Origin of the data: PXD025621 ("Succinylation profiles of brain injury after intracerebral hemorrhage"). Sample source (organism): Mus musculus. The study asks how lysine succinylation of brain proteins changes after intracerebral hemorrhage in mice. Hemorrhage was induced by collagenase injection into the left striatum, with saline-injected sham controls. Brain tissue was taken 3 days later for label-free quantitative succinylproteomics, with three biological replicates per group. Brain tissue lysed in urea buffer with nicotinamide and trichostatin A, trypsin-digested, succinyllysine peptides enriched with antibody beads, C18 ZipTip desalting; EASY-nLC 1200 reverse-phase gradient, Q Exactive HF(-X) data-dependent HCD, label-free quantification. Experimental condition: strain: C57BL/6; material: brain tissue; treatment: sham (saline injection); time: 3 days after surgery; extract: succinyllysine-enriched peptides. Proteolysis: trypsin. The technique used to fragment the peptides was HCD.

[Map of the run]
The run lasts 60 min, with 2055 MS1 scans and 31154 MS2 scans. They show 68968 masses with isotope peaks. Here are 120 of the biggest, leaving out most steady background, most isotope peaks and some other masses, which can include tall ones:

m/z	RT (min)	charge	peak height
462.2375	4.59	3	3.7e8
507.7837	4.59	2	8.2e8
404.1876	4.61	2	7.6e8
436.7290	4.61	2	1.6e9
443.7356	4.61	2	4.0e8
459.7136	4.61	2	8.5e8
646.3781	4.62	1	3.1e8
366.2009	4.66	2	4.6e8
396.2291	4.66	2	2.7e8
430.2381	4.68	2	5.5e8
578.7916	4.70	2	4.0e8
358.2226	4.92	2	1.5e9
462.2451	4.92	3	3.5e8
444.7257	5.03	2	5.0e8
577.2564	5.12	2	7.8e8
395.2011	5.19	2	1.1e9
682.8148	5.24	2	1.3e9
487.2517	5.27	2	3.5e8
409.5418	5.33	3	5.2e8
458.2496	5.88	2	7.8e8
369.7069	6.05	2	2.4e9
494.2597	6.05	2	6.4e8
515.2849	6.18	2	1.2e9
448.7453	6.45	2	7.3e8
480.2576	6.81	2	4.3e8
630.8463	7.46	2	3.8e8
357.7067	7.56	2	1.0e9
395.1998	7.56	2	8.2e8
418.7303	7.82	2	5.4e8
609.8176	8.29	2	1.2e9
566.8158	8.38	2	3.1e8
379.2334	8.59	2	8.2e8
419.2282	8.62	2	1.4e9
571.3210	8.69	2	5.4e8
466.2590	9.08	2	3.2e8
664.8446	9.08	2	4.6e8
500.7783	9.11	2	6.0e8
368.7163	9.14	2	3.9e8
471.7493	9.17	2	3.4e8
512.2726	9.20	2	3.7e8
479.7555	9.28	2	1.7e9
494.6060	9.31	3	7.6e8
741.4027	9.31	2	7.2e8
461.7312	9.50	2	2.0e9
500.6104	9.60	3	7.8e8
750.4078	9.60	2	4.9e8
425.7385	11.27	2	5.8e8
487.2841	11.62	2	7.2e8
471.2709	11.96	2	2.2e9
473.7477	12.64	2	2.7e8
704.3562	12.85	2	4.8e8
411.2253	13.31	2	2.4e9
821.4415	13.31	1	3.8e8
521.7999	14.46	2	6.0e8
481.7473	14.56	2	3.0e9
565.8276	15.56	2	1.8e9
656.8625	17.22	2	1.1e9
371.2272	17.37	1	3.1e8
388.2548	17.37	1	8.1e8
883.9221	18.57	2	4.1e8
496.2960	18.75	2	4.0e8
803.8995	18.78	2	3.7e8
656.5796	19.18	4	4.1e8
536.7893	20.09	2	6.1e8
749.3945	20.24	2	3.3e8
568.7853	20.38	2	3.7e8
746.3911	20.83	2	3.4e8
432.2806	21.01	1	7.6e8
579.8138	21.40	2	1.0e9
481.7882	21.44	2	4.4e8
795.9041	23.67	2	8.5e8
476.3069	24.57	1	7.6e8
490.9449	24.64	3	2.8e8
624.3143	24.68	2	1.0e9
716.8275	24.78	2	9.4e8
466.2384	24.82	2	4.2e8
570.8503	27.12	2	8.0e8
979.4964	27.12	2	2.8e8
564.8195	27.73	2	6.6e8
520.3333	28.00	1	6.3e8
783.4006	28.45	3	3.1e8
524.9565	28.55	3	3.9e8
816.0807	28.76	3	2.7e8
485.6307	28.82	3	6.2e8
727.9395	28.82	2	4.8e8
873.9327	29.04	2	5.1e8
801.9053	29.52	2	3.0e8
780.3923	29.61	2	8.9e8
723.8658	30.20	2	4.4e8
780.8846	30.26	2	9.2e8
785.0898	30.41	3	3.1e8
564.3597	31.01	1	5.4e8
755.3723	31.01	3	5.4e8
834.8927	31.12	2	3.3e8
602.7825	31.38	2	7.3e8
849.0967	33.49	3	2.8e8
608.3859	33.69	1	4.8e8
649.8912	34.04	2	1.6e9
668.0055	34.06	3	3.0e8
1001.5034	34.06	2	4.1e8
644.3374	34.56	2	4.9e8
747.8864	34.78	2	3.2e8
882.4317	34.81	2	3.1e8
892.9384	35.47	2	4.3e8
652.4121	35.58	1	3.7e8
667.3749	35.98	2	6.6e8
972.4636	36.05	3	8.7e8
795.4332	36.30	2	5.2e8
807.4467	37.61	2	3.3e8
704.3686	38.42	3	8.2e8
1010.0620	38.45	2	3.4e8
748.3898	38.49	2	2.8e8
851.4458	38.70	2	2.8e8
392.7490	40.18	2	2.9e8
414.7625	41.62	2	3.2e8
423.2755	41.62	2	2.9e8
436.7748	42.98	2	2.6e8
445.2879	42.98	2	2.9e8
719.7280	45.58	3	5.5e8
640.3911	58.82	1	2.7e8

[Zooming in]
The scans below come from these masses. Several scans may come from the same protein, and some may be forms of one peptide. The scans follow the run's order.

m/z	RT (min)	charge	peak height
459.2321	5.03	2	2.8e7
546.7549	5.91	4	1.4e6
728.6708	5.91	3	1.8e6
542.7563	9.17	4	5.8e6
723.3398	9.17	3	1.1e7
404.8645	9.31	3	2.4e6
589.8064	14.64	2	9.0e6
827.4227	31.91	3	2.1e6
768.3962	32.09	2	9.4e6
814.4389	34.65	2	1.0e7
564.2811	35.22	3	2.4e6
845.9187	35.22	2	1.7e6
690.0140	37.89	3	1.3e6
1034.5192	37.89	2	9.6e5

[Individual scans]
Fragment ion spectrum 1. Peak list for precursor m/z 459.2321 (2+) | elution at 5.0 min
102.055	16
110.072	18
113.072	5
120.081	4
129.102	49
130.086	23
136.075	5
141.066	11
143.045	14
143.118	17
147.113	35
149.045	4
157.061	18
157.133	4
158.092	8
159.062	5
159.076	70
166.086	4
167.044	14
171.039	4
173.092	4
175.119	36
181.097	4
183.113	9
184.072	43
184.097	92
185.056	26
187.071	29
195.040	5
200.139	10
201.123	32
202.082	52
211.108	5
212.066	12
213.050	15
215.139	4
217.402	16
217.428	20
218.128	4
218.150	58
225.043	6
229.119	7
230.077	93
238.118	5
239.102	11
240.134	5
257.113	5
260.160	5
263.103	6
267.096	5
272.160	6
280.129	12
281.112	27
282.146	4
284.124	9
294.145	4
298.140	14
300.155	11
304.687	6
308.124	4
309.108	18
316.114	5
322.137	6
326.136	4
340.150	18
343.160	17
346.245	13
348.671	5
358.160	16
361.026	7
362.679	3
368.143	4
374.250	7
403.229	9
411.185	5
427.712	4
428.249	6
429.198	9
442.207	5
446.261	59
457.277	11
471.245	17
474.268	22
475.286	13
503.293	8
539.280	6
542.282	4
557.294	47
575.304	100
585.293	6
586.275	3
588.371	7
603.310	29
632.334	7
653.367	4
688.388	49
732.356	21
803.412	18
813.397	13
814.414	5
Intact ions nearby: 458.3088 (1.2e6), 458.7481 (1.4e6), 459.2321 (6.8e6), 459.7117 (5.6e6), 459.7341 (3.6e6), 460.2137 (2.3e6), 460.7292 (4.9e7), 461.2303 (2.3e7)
Peptide matches:
#1 NDIEK[+100.0160]AK	very high
Matched peaks: 147.113 [y1] | 218.150 [y2] | 446.261 [y3] | 575.304 [y4] | 688.388 [y5] | 803.412 [y6] | 230.077 [b2] | 343.160 [b3] | 129.102 [y1-H2O] | 130.086 [y1-NH3] | 200.139 [y2-H2O] | 201.123 [y2-NH3] | 428.249 [y3-H2O] | 557.294 [y4-H2O] | 212.066 [b2-H2O] | 213.050 [b2-NH3] | 326.136 [b3-NH3] | 202.082 [a2] | 340.150 [int DIE-H2O] | 358.160 [int DIE] | 411.185 [int EK[+100.0160]A-H2O] | 429.198 [int EK[+100.0160]A] | 471.245 [int IEK[+100.0160]] | 542.282 [int IEK[+100.0160]A] | 586.275 [int DIEK[+100.0160]] | 102.055 [E immonium]

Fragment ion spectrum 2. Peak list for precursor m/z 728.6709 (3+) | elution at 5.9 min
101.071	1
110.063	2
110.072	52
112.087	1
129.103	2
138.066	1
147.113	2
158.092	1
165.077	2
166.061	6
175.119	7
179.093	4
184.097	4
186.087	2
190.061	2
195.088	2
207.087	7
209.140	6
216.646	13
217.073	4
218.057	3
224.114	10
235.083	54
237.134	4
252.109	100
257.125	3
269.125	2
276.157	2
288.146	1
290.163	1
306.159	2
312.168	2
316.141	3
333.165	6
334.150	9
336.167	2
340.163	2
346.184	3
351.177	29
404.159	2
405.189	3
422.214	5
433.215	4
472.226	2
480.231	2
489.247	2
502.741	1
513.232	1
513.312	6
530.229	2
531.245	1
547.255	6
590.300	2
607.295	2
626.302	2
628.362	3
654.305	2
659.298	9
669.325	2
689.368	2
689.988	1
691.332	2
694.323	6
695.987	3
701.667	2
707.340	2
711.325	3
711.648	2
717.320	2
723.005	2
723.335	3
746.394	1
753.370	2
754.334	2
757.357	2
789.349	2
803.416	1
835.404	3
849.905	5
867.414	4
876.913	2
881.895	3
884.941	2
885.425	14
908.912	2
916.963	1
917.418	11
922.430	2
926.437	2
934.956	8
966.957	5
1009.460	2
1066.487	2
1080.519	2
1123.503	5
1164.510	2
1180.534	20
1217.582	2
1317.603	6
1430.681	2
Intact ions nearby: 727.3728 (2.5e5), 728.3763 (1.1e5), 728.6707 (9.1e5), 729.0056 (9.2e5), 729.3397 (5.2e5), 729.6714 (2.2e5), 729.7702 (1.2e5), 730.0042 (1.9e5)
Peptide matches:
#1 NHVAGQM[+15.9949]LHGGGSK[+100.0160]FNSGNR	very high
Matched peaks: 175.119 [y1] | 346.184 [y3] | 433.215 [y4] | 547.255 [y5] | 694.323 [y6] | 922.430 [y7] | 1009.460 [y8] | 1066.487 [y9] | 1123.503 [y10] | 1180.534 [y11] | 1317.603 [y12] | 659.298 [y12(2+)] | 1430.681 [y13] | 789.349 [y14(2+)] | 881.895 [y16(2+)] | 917.418 [y17(2+)] | 966.957 [y18(2+)] | 252.109 [b2] | 351.177 [b3] | 422.214 [b4] | 607.295 [b6] | 754.334 [b7] | 867.414 [b8] | 502.741 [b9(2+)] | 531.245 [b10(2+)] | 158.092 [y1-NH3] | 530.229 [y5-NH3] | 707.340 [y13-NH3(2+)] | 757.357 [y14-CH4SO(2+)] | 849.905 [y16-CH4SO(2+)] | 885.425 [y17-CH4SO(2+)] | 908.912 [y17-NH3(2+)] | 934.956 [y18-CH4SO(2+)] | 235.083 [b2-NH3] | 333.165 [b3-H2O] | 334.150 [b3-NH3] | 405.189 [b4-NH3] | 803.416 [b8-CH4SO] | 224.114 [a2] | 723.005 [prec-NH3(3+)] | 186.087 [int GQ] | 195.088 [int HG] | 209.140 [int HV-CO] | 237.134 [int HV] | 257.125 [int AGQ] | 404.159 [int AGQM[+15.9949]] | 101.071 [Q immonium] | 110.072 [H immonium] | 112.087 [R-NH3 immonium] | 723.335 [prec-NH3(3+) isotope]

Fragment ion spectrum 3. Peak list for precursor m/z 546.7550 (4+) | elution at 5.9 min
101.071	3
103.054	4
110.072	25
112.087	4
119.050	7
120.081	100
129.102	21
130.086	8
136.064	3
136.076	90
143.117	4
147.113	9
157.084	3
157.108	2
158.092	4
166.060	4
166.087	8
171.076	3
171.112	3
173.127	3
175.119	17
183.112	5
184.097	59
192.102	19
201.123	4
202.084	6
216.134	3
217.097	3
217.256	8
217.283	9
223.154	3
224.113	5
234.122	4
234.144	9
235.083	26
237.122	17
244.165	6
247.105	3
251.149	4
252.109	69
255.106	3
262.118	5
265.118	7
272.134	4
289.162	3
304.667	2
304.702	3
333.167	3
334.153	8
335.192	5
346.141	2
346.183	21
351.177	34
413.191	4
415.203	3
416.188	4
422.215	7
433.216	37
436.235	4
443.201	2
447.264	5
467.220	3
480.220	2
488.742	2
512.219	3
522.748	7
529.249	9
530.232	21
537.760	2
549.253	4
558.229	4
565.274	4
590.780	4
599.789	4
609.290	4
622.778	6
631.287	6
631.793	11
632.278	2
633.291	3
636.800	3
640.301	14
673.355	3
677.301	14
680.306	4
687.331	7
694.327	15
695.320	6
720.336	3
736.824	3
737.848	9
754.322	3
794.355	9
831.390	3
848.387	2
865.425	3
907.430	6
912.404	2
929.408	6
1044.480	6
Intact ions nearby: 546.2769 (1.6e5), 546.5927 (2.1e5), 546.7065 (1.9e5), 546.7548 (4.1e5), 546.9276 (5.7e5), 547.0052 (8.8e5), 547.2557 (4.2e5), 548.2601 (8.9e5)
The same neutral mass as scan 2, in a different charge state and at about the same time. The peaks in common include scan 2's b2, b3, b4, y1, y3, y4 and y6.
Peptide matches:
#1 NHVAGQM[+15.9949]LHGGGSK[+100.0160]FNSGNR	very high
Matched peaks: 175.119 [y1] | 289.162 [y2] | 346.183 [y3] | 433.216 [y4] | 694.327 [y6] | 252.109 [b2] | 351.177 [b3] | 422.215 [b4] | 631.793 [b13(2+)] | 157.108 [y1-H2O] | 158.092 [y1-NH3] | 272.134 [y2-NH3] | 415.203 [y4-H2O] | 416.188 [y4-NH3] | 529.249 [y5-H2O] | 530.232 [y5-NH3] | 677.301 [y6-NH3] | 235.083 [b2-NH3] | 333.167 [b3-H2O] | 334.153 [b3-NH3] | 622.778 [b13-H2O(2+)] | 224.113 [a2] | 143.117 [int VA-CO] | 171.112 [int VA] | 202.084 [int NS] | 223.154 [int LH-CO] | 234.122 [int FN-CO] | 251.149 [int LH] | 262.118 [int FN] | 101.071 [Q immonium] | 110.072 [H immonium] | 112.087 [R-NH3 immonium] | 120.081 [F immonium]

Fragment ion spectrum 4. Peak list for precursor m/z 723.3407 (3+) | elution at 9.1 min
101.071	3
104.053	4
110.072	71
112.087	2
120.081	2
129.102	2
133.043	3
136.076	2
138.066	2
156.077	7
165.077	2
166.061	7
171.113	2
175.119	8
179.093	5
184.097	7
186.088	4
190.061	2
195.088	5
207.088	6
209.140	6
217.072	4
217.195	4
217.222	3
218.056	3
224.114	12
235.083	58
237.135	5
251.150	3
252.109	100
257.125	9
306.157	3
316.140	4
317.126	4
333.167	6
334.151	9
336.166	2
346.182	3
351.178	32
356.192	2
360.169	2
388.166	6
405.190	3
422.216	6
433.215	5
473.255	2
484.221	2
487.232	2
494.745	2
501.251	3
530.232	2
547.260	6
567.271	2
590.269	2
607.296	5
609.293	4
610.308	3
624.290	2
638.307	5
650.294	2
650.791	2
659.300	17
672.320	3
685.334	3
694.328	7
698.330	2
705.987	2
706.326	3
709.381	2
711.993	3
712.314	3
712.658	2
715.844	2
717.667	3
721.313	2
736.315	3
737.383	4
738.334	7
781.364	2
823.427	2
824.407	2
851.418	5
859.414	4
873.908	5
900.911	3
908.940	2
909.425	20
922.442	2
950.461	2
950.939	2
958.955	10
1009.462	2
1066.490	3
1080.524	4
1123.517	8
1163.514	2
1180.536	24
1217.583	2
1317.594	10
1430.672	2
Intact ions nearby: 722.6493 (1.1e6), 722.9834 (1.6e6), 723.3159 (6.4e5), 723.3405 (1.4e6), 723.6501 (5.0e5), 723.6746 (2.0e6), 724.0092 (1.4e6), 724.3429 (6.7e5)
Relative to scan 2, the neutral mass is about 15.99 Da lighter. The peaks in common include that scan's y7, y8, y9, y10, y11, y12, y12(2+) and y13. Moved by the same mass, divided by the ion's charge: that scan's b7 to 738.334, b8 to 851.418, b9(2+) to 494.745, y14(2+) to 781.364, y16(2+) to 873.908.
Peptide matches:
#1 NHVAGQMLHGGGSK[+100.0160]FNSGNR	very high
Matched peaks: 175.119 [y1] | 346.182 [y3] | 433.215 [y4] | 547.260 [y5] | 694.328 [y6] | 922.442 [y7] | 1009.462 [y8] | 1066.490 [y9] | 1123.517 [y10] | 1180.536 [y11] | 1317.594 [y12] | 659.300 [y12(2+)] | 1430.672 [y13] | 715.844 [y13(2+)] | 781.364 [y14(2+)] | 873.908 [y16(2+)] | 909.425 [y17(2+)] | 958.955 [y18(2+)] | 252.109 [b2] | 351.178 [b3] | 422.216 [b4] | 607.296 [b6] | 738.334 [b7] | 851.418 [b8] | 494.745 [b9(2+)] | 530.232 [y5-NH3] | 1163.514 [y11-NH3] | 650.294 [y12-H2O(2+)] | 650.791 [y12-NH3(2+)] | 900.911 [y17-NH3(2+)] | 235.083 [b2-NH3] | 333.167 [b3-H2O] | 334.151 [b3-NH3] | 405.190 [b4-NH3] | 590.269 [b6-NH3] | 721.313 [b7-NH3] | 224.114 [a2] | 823.427 [a8] | 717.667 [prec-NH3(3+)] | 171.113 [int VA] | 186.088 [int GQ] | 195.088 [int HG] | 209.140 [int HV-CO] | 237.135 [int HV] | 251.150 [int LH] | 257.125 [int AGQ] | 317.126 [int GQM] | 356.192 [int VAGQ] | 388.166 [int AGQM] | 101.071 [Q immonium] | 104.053 [M immonium] | 110.072 [H immonium] | 112.087 [R-NH3 immonium] | 120.081 [F immonium]

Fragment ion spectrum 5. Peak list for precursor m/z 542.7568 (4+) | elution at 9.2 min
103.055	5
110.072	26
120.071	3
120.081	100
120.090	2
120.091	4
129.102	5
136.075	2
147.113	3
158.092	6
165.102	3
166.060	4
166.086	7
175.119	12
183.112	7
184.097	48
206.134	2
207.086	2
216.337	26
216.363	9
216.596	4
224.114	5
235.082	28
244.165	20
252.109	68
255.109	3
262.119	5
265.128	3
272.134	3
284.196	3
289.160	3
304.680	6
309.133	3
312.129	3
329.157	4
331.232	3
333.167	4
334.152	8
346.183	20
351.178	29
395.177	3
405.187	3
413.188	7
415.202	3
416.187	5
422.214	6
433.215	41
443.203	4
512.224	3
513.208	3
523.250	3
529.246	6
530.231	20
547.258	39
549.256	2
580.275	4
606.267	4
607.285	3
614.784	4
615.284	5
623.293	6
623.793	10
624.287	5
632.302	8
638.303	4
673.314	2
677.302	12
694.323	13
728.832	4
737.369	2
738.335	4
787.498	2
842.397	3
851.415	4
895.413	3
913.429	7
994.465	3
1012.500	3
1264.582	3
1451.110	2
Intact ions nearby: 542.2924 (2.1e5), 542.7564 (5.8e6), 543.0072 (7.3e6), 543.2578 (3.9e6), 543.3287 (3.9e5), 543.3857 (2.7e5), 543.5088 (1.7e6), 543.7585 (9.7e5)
The same neutral mass as scan 4, in a different charge state and at about the same time. The peaks in common include scan 4's b4, b7, b8, y1, y3, y4, y5 and y6.
Peptide matches:
#1 NHVAGQMLHGGGSK[+100.0160]FNSGNR	very high
Matched peaks: 175.119 [y1] | 289.160 [y2] | 346.183 [y3] | 433.215 [y4] | 547.258 [y5] | 694.323 [y6] | 252.109 [b2] | 351.178 [b3] | 422.214 [b4] | 738.335 [b7] | 851.415 [b8] | 523.250 [b10(2+)] | 580.275 [b12(2+)] | 623.793 [b13(2+)] | 158.092 [y1-NH3] | 272.134 [y2-NH3] | 329.157 [y3-NH3] | 415.202 [y4-H2O] | 416.187 [y4-NH3] | 529.246 [y5-H2O] | 530.231 [y5-NH3] | 265.128 [y5-H2O(2+)] | 677.302 [y6-NH3] | 235.082 [b2-NH3] | 333.167 [b3-H2O] | 334.152 [b3-NH3] | 405.187 [b4-NH3] | 614.784 [b13-H2O(2+)] | 615.284 [b13-NH3(2+)] | 728.832 [b14-H2O(2+)] | 224.114 [a2] | 262.119 [int FN] | 309.133 [int HGGG] | 110.072 [H immonium] | 120.081 [F immonium]

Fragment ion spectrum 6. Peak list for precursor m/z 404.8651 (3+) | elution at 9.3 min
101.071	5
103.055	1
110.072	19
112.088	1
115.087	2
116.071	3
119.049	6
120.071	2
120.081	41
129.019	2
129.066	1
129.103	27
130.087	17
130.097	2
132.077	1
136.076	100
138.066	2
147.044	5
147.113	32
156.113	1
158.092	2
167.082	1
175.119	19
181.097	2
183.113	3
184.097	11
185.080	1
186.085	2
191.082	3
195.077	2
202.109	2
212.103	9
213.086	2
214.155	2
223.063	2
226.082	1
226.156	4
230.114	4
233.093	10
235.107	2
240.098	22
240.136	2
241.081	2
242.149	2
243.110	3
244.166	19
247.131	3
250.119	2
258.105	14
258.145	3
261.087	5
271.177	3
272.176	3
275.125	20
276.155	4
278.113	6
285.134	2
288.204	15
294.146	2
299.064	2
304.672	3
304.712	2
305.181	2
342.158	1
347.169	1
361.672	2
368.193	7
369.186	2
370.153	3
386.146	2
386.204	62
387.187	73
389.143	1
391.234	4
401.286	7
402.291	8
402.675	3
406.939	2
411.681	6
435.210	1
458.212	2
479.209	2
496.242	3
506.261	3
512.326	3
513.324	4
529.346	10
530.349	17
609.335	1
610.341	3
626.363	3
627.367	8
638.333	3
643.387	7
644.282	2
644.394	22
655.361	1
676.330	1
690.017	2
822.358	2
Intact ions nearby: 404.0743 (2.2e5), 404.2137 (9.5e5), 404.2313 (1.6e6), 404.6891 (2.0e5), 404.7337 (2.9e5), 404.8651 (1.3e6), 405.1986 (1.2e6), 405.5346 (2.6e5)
Peptide matches:
#1 HHFGK[+100.0160]DFPK	high
Matched peaks: 147.113 [y1] | 244.166 [y2] | 391.234 [y3] | 506.261 [y4] | 275.125 [b2] | 138.066 [b2(2+)] | 822.358 [b6] | 411.681 [b6(2+)] | 129.103 [y1-H2O] | 130.087 [y1-NH3] | 226.156 [y2-H2O] | 402.675 [b6-H2O(2+)] | 247.131 [a2] | 342.158 [int HFG] | 110.072 [H immonium] | 120.081 [F immonium]

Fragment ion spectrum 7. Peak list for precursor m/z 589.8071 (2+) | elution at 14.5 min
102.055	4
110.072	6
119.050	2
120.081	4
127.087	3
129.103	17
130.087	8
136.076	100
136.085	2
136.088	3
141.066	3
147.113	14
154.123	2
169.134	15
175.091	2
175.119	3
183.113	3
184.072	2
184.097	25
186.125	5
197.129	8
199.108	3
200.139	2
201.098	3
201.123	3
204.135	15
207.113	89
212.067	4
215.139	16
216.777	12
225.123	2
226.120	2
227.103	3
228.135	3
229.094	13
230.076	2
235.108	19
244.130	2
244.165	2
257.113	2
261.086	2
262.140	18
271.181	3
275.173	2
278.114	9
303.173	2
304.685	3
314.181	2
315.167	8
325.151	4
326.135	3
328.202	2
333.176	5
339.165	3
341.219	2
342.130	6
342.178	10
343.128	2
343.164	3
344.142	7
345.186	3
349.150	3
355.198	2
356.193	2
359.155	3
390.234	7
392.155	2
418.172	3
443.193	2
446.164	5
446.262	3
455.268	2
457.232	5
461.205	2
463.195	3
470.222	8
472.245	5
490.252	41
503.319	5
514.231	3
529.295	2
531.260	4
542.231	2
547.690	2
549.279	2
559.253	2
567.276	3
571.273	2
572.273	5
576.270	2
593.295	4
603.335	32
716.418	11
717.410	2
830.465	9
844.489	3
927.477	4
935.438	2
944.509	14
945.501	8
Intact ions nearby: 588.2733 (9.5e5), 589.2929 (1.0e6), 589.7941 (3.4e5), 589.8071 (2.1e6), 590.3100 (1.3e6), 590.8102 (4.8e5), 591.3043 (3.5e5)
Peptide matches:
#1 AYNNLIK[+100.0160]DK	very high
Matched peaks: 147.113 [y1] | 262.140 [y2] | 490.252 [y3] | 603.335 [y4] | 716.418 [y5] | 830.465 [y6] | 944.509 [y7] | 235.108 [b2] | 349.150 [b3] | 463.195 [b4] | 129.103 [y1-H2O] | 130.087 [y1-NH3] | 244.130 [y2-H2O] | 472.245 [y3-H2O] | 927.477 [y7-NH3] | 446.164 [b4-NH3] | 559.253 [b5-NH3] | 207.113 [a2] | 200.139 [int NL-CO] | 201.098 [int NN-CO] | 228.135 [int NL] | 229.094 [int NN] | 278.114 [int YN] | 341.219 [int NLI] | 342.178 [int NNL] | 392.155 [int YNN] | 457.232 [int IK[+100.0160]D] | 136.076 [Y immonium]

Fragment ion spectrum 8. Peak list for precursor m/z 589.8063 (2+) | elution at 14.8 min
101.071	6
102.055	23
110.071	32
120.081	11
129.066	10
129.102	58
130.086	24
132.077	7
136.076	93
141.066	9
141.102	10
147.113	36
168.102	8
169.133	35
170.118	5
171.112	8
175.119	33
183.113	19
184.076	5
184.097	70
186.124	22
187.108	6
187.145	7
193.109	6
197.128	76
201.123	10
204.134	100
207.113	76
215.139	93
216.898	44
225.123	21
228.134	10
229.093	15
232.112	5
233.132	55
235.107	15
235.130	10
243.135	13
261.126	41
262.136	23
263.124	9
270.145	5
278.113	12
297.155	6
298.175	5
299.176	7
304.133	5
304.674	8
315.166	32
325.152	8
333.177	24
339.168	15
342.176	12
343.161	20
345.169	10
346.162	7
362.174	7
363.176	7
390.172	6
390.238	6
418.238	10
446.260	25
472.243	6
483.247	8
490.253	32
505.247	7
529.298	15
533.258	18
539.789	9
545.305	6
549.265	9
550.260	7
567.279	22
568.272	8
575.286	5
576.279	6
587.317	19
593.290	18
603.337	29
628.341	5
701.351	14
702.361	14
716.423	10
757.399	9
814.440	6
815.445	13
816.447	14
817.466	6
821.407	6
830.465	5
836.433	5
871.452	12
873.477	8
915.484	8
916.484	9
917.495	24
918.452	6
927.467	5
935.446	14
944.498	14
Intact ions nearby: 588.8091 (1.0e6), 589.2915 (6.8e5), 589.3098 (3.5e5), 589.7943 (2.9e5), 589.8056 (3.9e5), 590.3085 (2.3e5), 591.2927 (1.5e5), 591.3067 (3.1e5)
The same precursor as scan 7 and at about the same time. Recurring here: that scan's b2, y1, y2, y3, y4, y5, y6 and y7.
Peptide matches:
#1 AYNNLIK[+100.0160]DK	very high
Matched peaks: 147.113 [y1] | 262.136 [y2] | 490.253 [y3] | 603.337 [y4] | 716.423 [y5] | 830.465 [y6] | 944.498 [y7] | 235.107 [b2] | 576.279 [b5] | 129.102 [y1-H2O] | 130.086 [y1-NH3] | 472.243 [y3-H2O] | 927.467 [y7-NH3] | 207.113 [a2] | 342.176 [int NNL] | 136.076 [Y immonium]

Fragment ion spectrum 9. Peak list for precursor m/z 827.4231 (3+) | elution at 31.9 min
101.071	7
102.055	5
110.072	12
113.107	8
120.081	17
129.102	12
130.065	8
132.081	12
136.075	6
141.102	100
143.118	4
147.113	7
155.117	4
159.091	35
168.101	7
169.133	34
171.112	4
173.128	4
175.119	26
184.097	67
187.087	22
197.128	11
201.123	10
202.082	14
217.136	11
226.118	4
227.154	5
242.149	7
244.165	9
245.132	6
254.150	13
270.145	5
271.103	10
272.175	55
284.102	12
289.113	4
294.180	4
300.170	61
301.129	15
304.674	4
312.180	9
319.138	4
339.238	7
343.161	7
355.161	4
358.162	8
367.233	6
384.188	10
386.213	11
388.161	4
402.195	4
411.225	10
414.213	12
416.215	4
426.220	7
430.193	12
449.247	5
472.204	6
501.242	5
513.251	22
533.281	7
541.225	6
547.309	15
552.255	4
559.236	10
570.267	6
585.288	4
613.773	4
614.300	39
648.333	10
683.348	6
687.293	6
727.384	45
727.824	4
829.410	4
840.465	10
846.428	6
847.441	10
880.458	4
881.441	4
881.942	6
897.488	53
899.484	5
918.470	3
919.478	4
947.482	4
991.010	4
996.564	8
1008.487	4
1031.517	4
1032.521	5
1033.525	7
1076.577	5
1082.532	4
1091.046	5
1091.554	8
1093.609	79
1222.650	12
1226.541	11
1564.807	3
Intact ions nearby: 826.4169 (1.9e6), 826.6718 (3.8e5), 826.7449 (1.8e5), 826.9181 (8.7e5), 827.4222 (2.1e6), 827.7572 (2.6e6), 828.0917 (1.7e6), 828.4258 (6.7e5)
Peptide matches:
#1 IWNSSLQSNK[+100.0160]EPVGILTSNHR	very high
Matched peaks: 175.119 [y1] | 312.180 [y2] | 426.220 [y3] | 513.251 [y4] | 614.300 [y5] | 727.384 [y6] | 840.465 [y7] | 897.488 [y8] | 449.247 [y8(2+)] | 996.564 [y9] | 1093.609 [y10] | 547.309 [y10(2+)] | 1222.650 [y11] | 1564.807 [y13] | 1091.046 [y19(2+)] | 300.170 [b2] | 414.213 [b3] | 501.242 [b4] | 880.458 [y8-NH3] | 1076.577 [y10-NH3] | 881.441 [y15-H2O(2+)] | 881.942 [y15-NH3(2+)] | 1082.532 [y19-NH3(2+)] | 570.267 [b5-H2O] | 683.348 [b6-H2O] | 272.175 [a2] | 143.118 [int GI-CO] | 169.133 [int PV-CO] | 171.112 [int GI] | 173.128 [int SL-CO] | 197.128 [int PV] | 201.123 [int SL] | 202.082 [int NS] | 242.149 [int LQ] | 254.150 [int PVG] | 271.103 [int NSS-H2O] | 289.113 [int NSS] | 301.129 [int WN] | 343.161 [int NK[+100.0160]] | 358.162 [int K[+100.0160]E] | 367.233 [int PVGI] | 388.161 [int WNS] | 402.195 [int NSSL] | 416.215 [int SSLQ] | 430.193 [int SNK[+100.0160]] | 472.204 [int NK[+100.0160]E] | 559.236 [int SNK[+100.0160]E] | 101.071 [Q immonium] | 102.055 [E immonium] | 110.072 [H immonium] | 159.091 [W immonium] | 1091.554 [y19(2+) isotope]

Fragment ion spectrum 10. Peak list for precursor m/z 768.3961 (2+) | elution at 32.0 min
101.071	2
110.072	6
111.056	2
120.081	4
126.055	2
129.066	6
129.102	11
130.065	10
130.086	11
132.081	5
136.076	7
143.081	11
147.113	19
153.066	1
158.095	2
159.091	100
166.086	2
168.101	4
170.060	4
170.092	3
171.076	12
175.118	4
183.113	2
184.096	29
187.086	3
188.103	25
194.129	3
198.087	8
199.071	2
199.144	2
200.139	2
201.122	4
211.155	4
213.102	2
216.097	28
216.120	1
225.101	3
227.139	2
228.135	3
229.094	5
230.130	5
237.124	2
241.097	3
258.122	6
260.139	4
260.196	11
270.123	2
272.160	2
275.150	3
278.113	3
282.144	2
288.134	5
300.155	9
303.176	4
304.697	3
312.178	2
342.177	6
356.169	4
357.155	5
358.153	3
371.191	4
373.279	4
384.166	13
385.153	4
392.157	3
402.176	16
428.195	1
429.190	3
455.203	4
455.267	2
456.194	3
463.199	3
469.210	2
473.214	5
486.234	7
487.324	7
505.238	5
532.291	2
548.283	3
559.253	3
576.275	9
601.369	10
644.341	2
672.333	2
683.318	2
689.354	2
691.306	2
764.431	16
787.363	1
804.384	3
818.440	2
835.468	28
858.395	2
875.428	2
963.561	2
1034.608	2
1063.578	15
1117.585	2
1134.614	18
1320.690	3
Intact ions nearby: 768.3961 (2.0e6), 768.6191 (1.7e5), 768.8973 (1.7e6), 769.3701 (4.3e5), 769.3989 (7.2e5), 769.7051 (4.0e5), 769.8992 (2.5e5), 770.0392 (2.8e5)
Peptide matches:
#1 NTWAK[+100.0160]AYNNLIK	very high
Matched peaks: 147.113 [y1] | 260.196 [y2] | 373.279 [y3] | 487.324 [y4] | 601.369 [y5] | 764.431 [y6] | 835.468 [y7] | 1063.578 [y8] | 532.291 [y8(2+)] | 1134.614 [y9] | 1320.690 [y10] | 216.097 [b2] | 402.176 [b3] | 473.214 [b4] | 129.102 [y1-H2O] | 130.086 [y1-NH3] | 818.440 [y7-NH3] | 1117.585 [y9-NH3] | 198.087 [b2-H2O] | 199.071 [b2-NH3] | 384.166 [b3-H2O] | 385.153 [b3-NH3] | 455.203 [b4-H2O] | 683.318 [b5-H2O] | 188.103 [a2] | 200.139 [int NL-CO] | 228.135 [int NL] | 229.094 [int NN] | 230.130 [int WA-CO] | 258.122 [int WA] | 260.139 [int TW-CO] | 270.123 [int TW-H2O] | 272.160 [int AK[+100.0160]-CO] | 278.113 [int YN] | 288.134 [int TW] | 300.155 [int AK[+100.0160]] | 342.177 [int NNL] | 371.191 [int AK[+100.0160]A] | 392.157 [int YNN] | 486.234 [int WAK[+100.0160]] | 505.238 [int YNNL] | 136.076 [Y immonium] | 159.091 [W immonium]

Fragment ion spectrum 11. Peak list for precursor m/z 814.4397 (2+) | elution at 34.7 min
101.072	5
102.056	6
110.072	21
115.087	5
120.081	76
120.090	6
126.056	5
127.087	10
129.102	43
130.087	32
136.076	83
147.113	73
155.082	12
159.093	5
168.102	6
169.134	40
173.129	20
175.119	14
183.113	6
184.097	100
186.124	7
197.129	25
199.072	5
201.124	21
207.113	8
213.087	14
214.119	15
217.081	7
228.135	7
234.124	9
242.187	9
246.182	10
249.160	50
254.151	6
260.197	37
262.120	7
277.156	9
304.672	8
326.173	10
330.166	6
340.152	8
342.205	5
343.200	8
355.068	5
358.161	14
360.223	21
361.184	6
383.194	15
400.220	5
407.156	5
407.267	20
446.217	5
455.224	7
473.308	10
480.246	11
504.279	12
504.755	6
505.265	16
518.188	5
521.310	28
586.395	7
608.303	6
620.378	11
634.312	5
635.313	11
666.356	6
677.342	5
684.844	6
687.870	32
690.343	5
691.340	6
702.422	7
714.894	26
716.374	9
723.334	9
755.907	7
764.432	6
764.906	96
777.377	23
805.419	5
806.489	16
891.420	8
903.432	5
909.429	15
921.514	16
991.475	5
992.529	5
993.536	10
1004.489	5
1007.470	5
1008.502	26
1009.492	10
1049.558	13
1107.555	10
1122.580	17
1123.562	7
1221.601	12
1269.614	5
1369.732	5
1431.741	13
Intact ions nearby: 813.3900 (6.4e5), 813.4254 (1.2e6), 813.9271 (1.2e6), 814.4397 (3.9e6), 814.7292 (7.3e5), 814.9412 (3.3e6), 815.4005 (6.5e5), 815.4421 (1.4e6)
Peptide matches:
#1 VPGPK[+100.0160]QDSVVNFLK	very high
Matched peaks: 147.113 [y1] | 260.197 [y2] | 407.267 [y3] | 521.310 [y4] | 620.378 [y5] | 806.489 [y7] | 921.514 [y8] | 1049.558 [y9] | 687.870 [y11(2+)] | 1431.741 [y12] | 716.374 [y12(2+)] | 764.906 [y13(2+)] | 197.129 [b2] | 254.151 [b3] | 909.429 [b8] | 455.224 [b8(2+)] | 1008.502 [b9] | 504.755 [b9(2+)] | 1107.555 [b10] | 1221.601 [b11] | 684.844 [b12(2+)] | 129.102 [y1-H2O] | 130.087 [y1-NH3] | 242.187 [y2-H2O] | 504.279 [y4-NH3] | 702.422 [y6-NH3] | 755.907 [y13-H2O(2+)] | 690.343 [b6-NH3] | 891.420 [b8-H2O] | 446.217 [b8-H2O(2+)] | 991.475 [b9-NH3] | 169.134 [a2] | 805.419 [prec-H2O(2+)] | 127.087 [int PG-CO] | 155.082 [int PG] | 186.124 [int VN-CO] | 214.119 [int VN] | 234.124 [int NF-CO] | 262.120 [int NF] | 326.173 [int PK[+100.0160]] | 383.194 [int GPK[+100.0160]] | 400.220 [int SVVN] | 480.246 [int PGPK[+100.0160]] | 608.303 [int PGPK[+100.0160]Q] | 723.334 [int PGPK[+100.0160]QD] | 101.072 [Q immonium] | 120.081 [F immonium]

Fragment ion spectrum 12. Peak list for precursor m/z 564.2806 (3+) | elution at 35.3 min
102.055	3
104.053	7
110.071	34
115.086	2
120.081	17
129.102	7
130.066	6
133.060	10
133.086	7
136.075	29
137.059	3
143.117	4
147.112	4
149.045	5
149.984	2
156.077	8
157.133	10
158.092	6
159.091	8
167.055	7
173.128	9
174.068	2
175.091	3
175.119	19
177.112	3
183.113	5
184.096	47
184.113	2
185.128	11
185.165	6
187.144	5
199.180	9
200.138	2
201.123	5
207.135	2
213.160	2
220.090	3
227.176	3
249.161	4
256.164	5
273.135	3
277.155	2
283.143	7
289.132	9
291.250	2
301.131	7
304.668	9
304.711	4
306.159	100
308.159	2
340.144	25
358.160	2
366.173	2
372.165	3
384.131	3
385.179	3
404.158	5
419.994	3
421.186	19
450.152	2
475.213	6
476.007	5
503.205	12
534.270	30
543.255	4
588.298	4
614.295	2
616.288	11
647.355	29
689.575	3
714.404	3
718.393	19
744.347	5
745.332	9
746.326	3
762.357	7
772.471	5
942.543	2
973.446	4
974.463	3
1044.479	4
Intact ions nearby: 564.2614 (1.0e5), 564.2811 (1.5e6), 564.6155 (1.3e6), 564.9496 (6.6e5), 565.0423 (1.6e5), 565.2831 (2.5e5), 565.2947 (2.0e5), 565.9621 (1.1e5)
Peptide matches:
#1 MAHYLEK[+100.0160]ALLDMR	very high
Matched peaks: 175.119 [y1] | 306.159 [y2] | 421.186 [y3] | 534.270 [y4] | 647.355 [y5] | 718.393 [y6] | 340.144 [b3] | 503.205 [b4] | 616.288 [b5] | 745.332 [b6] | 973.446 [b7] | 1044.479 [b8] | 158.092 [y1-NH3] | 289.132 [y2-NH3] | 404.158 [y3-NH3] | 175.091 [a2] | 475.213 [a4] | 588.298 [a5] | 157.133 [int AL-CO] | 185.128 [int AL] | 199.180 [int LL-CO] | 227.176 [int LL] | 249.161 [int YL-CO] | 273.135 [int HY-CO] | 277.155 [int YL] | 301.131 [int HY] | 358.160 [int EK[+100.0160]] | 372.165 [int AHY] | 543.255 [int HYLE] | 102.055 [E immonium] | 104.053 [M immonium] | 110.071 [H immonium] | 136.075 [Y immonium]

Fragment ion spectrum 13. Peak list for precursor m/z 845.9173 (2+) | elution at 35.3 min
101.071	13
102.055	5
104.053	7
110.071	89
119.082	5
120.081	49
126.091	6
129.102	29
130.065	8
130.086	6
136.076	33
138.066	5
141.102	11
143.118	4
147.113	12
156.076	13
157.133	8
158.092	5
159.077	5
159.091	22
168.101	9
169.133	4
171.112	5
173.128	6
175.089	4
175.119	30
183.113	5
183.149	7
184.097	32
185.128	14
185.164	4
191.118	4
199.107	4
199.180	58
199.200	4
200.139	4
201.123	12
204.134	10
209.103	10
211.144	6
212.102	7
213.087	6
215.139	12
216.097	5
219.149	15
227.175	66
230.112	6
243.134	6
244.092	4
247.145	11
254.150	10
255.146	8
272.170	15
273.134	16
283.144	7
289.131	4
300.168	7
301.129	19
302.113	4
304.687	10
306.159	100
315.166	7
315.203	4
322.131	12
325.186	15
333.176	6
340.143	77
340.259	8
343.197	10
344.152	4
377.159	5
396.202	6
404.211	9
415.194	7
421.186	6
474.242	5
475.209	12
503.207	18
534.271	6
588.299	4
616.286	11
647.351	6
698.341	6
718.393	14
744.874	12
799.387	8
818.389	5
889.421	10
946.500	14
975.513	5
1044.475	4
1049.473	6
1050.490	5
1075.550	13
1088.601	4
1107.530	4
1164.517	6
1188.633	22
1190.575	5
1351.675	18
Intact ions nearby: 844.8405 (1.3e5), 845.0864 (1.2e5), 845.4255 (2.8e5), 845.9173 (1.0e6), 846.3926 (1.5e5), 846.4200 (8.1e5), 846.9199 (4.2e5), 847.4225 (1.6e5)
Same neutral mass as scan 12, in a different charge state and at about the same time. Shared peaks include that scan's b5, b8, y1, y2, y3, y4, y5 and y6.
Peptide matches:
#1 MAHYLEK[+100.0160]ALLDMR	very high
Matched peaks: 175.119 [y1] | 306.159 [y2] | 421.186 [y3] | 534.271 [y4] | 647.351 [y5] | 718.393 [y6] | 946.500 [y7] | 1075.550 [y8] | 1188.633 [y9] | 1351.675 [y10] | 744.874 [y11(2+)] | 340.143 [b3] | 503.207 [b4] | 616.286 [b5] | 1044.475 [b8] | 158.092 [y1-NH3] | 289.131 [y2-NH3] | 322.131 [b3-H2O] | 175.089 [a2] | 475.209 [a4] | 588.299 [a5] | 102.055 [E immonium] | 104.053 [M immonium] | 110.071 [H immonium] | 136.076 [Y immonium]

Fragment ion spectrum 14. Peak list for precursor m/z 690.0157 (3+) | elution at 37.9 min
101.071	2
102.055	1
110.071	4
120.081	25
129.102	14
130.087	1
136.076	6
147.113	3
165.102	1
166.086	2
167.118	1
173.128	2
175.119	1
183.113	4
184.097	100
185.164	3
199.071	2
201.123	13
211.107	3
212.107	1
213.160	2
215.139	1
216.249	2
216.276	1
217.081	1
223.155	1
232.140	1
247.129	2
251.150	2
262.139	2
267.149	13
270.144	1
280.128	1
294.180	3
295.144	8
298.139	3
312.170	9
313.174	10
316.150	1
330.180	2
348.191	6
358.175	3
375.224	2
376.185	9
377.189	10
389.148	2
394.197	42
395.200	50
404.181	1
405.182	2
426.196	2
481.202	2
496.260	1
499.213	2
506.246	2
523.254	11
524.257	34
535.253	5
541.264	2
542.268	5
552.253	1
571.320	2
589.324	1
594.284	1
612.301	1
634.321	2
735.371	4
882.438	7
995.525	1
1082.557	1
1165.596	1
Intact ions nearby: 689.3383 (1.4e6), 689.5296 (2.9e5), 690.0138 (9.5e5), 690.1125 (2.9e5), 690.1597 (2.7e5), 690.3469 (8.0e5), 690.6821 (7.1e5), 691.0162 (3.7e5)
Peptide matches:
#1 ESVNSIQK[+100.0160]SIFTVC[+57.0215]LDK	high
Matched peaks: 147.113 [y1] | 262.139 [y2] | 375.224 [y3] | 535.253 [y4] | 634.321 [y5] | 735.371 [y6] | 882.438 [y7] | 995.525 [y8] | 1082.557 [y9] | 217.081 [b2] | 316.150 [b3] | 129.102 [y1-H2O] | 130.087 [y1-NH3] | 199.071 [b2-H2O] | 298.139 [b3-H2O] | 499.213 [b5-H2O] | 612.301 [b6-H2O] | 102.055 [a1] | 101.071 [Q immonium] | 120.081 [F immonium]

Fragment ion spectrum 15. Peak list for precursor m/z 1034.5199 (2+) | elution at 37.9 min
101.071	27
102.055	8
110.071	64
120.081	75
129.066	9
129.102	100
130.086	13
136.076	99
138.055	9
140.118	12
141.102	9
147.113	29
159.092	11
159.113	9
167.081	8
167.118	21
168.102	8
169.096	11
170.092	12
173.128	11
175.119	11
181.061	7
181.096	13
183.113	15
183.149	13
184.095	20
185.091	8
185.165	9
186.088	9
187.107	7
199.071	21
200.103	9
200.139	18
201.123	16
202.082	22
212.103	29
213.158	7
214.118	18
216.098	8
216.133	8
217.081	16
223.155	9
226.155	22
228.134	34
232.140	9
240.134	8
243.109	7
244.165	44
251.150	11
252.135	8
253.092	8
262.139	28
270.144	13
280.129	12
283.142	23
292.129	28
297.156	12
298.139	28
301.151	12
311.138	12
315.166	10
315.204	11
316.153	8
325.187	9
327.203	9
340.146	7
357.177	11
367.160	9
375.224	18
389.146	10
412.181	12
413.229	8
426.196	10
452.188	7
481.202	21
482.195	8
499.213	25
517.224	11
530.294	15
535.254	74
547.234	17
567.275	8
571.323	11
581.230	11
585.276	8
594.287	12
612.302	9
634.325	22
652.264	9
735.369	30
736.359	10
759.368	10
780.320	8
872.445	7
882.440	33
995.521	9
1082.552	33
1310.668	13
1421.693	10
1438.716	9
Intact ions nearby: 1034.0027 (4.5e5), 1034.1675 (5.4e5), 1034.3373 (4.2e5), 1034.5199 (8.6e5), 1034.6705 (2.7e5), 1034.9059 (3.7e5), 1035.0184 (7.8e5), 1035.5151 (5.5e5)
The same neutral mass as scan 14, at another charge and at about the same time. The peaks in common include that scan's y2, y3, y4, y5, y6, y7, y8 and y9.
Peptide matches:
#1 ESVNSIQK[+100.0160]SIFTVC[+57.0215]LDK	very high
Matched peaks: 147.113 [y1] | 262.139 [y2] | 375.224 [y3] | 535.254 [y4] | 634.325 [y5] | 735.369 [y6] | 882.440 [y7] | 995.521 [y8] | 1082.552 [y9] | 1310.668 [y10] | 1438.716 [y11] | 217.081 [b2] | 316.153 [b3] | 517.224 [b5] | 129.102 [y1-H2O] | 130.086 [y1-NH3] | 1421.693 [y11-NH3] | 199.071 [b2-H2O] | 298.139 [b3-H2O] | 412.181 [b4-H2O] | 499.213 [b5-H2O] | 612.302 [b6-H2O] | 102.055 [a1] | 283.142 [int SVN-H2O] | 297.156 [int NSI-H2O] | 301.151 [int SVN] | 315.166 [int NSI] | 389.146 [int C[+57.0215]LD] | 101.071 [Q immonium] | 120.081 [F immonium]

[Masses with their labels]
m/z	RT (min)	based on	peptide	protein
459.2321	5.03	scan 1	NDIEK[+100.0160]AK	Crat
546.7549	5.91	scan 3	NHVAGQM[+15.9949]LHGGGSK[+100.0160]FNSGNR	Crat
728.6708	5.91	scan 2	NHVAGQM[+15.9949]LHGGGSK[+100.0160]FNSGNR	Crat
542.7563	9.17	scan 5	NHVAGQMLHGGGSK[+100.0160]FNSGNR	Crat
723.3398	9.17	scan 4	NHVAGQMLHGGGSK[+100.0160]FNSGNR	Crat
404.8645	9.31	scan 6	HHFGK[+100.0160]DFPK	Crat
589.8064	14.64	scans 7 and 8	AYNNLIK[+100.0160]DK	Crat
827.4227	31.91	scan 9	IWNSSLQSNK[+100.0160]EPVGILTSNHR	Crat
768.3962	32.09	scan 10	NTWAK[+100.0160]AYNNLIK	Crat
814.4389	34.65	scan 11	VPGPK[+100.0160]QDSVVNFLK	Crat
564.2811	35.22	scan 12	MAHYLEK[+100.0160]ALLDMR	Crat
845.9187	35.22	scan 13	MAHYLEK[+100.0160]ALLDMR	Crat
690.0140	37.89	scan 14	ESVNSIQK[+100.0160]SIFTVC[+57.0215]LDK	Crat
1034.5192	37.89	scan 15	ESVNSIQK[+100.0160]SIFTVC[+57.0215]LDK	Crat

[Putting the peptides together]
- Scans 1, 2, 3, 4, 5, 6, 7, 8, 9, 10, 11, 12, 13, 14 and 15: 9 peptides of Carnitine O-acetyltransferase (Crat, P47934). These scans cover residues 182-195, 236-270, 274-290, 302-321, 391-397, 415-423 and 603-615 of its 626 residues.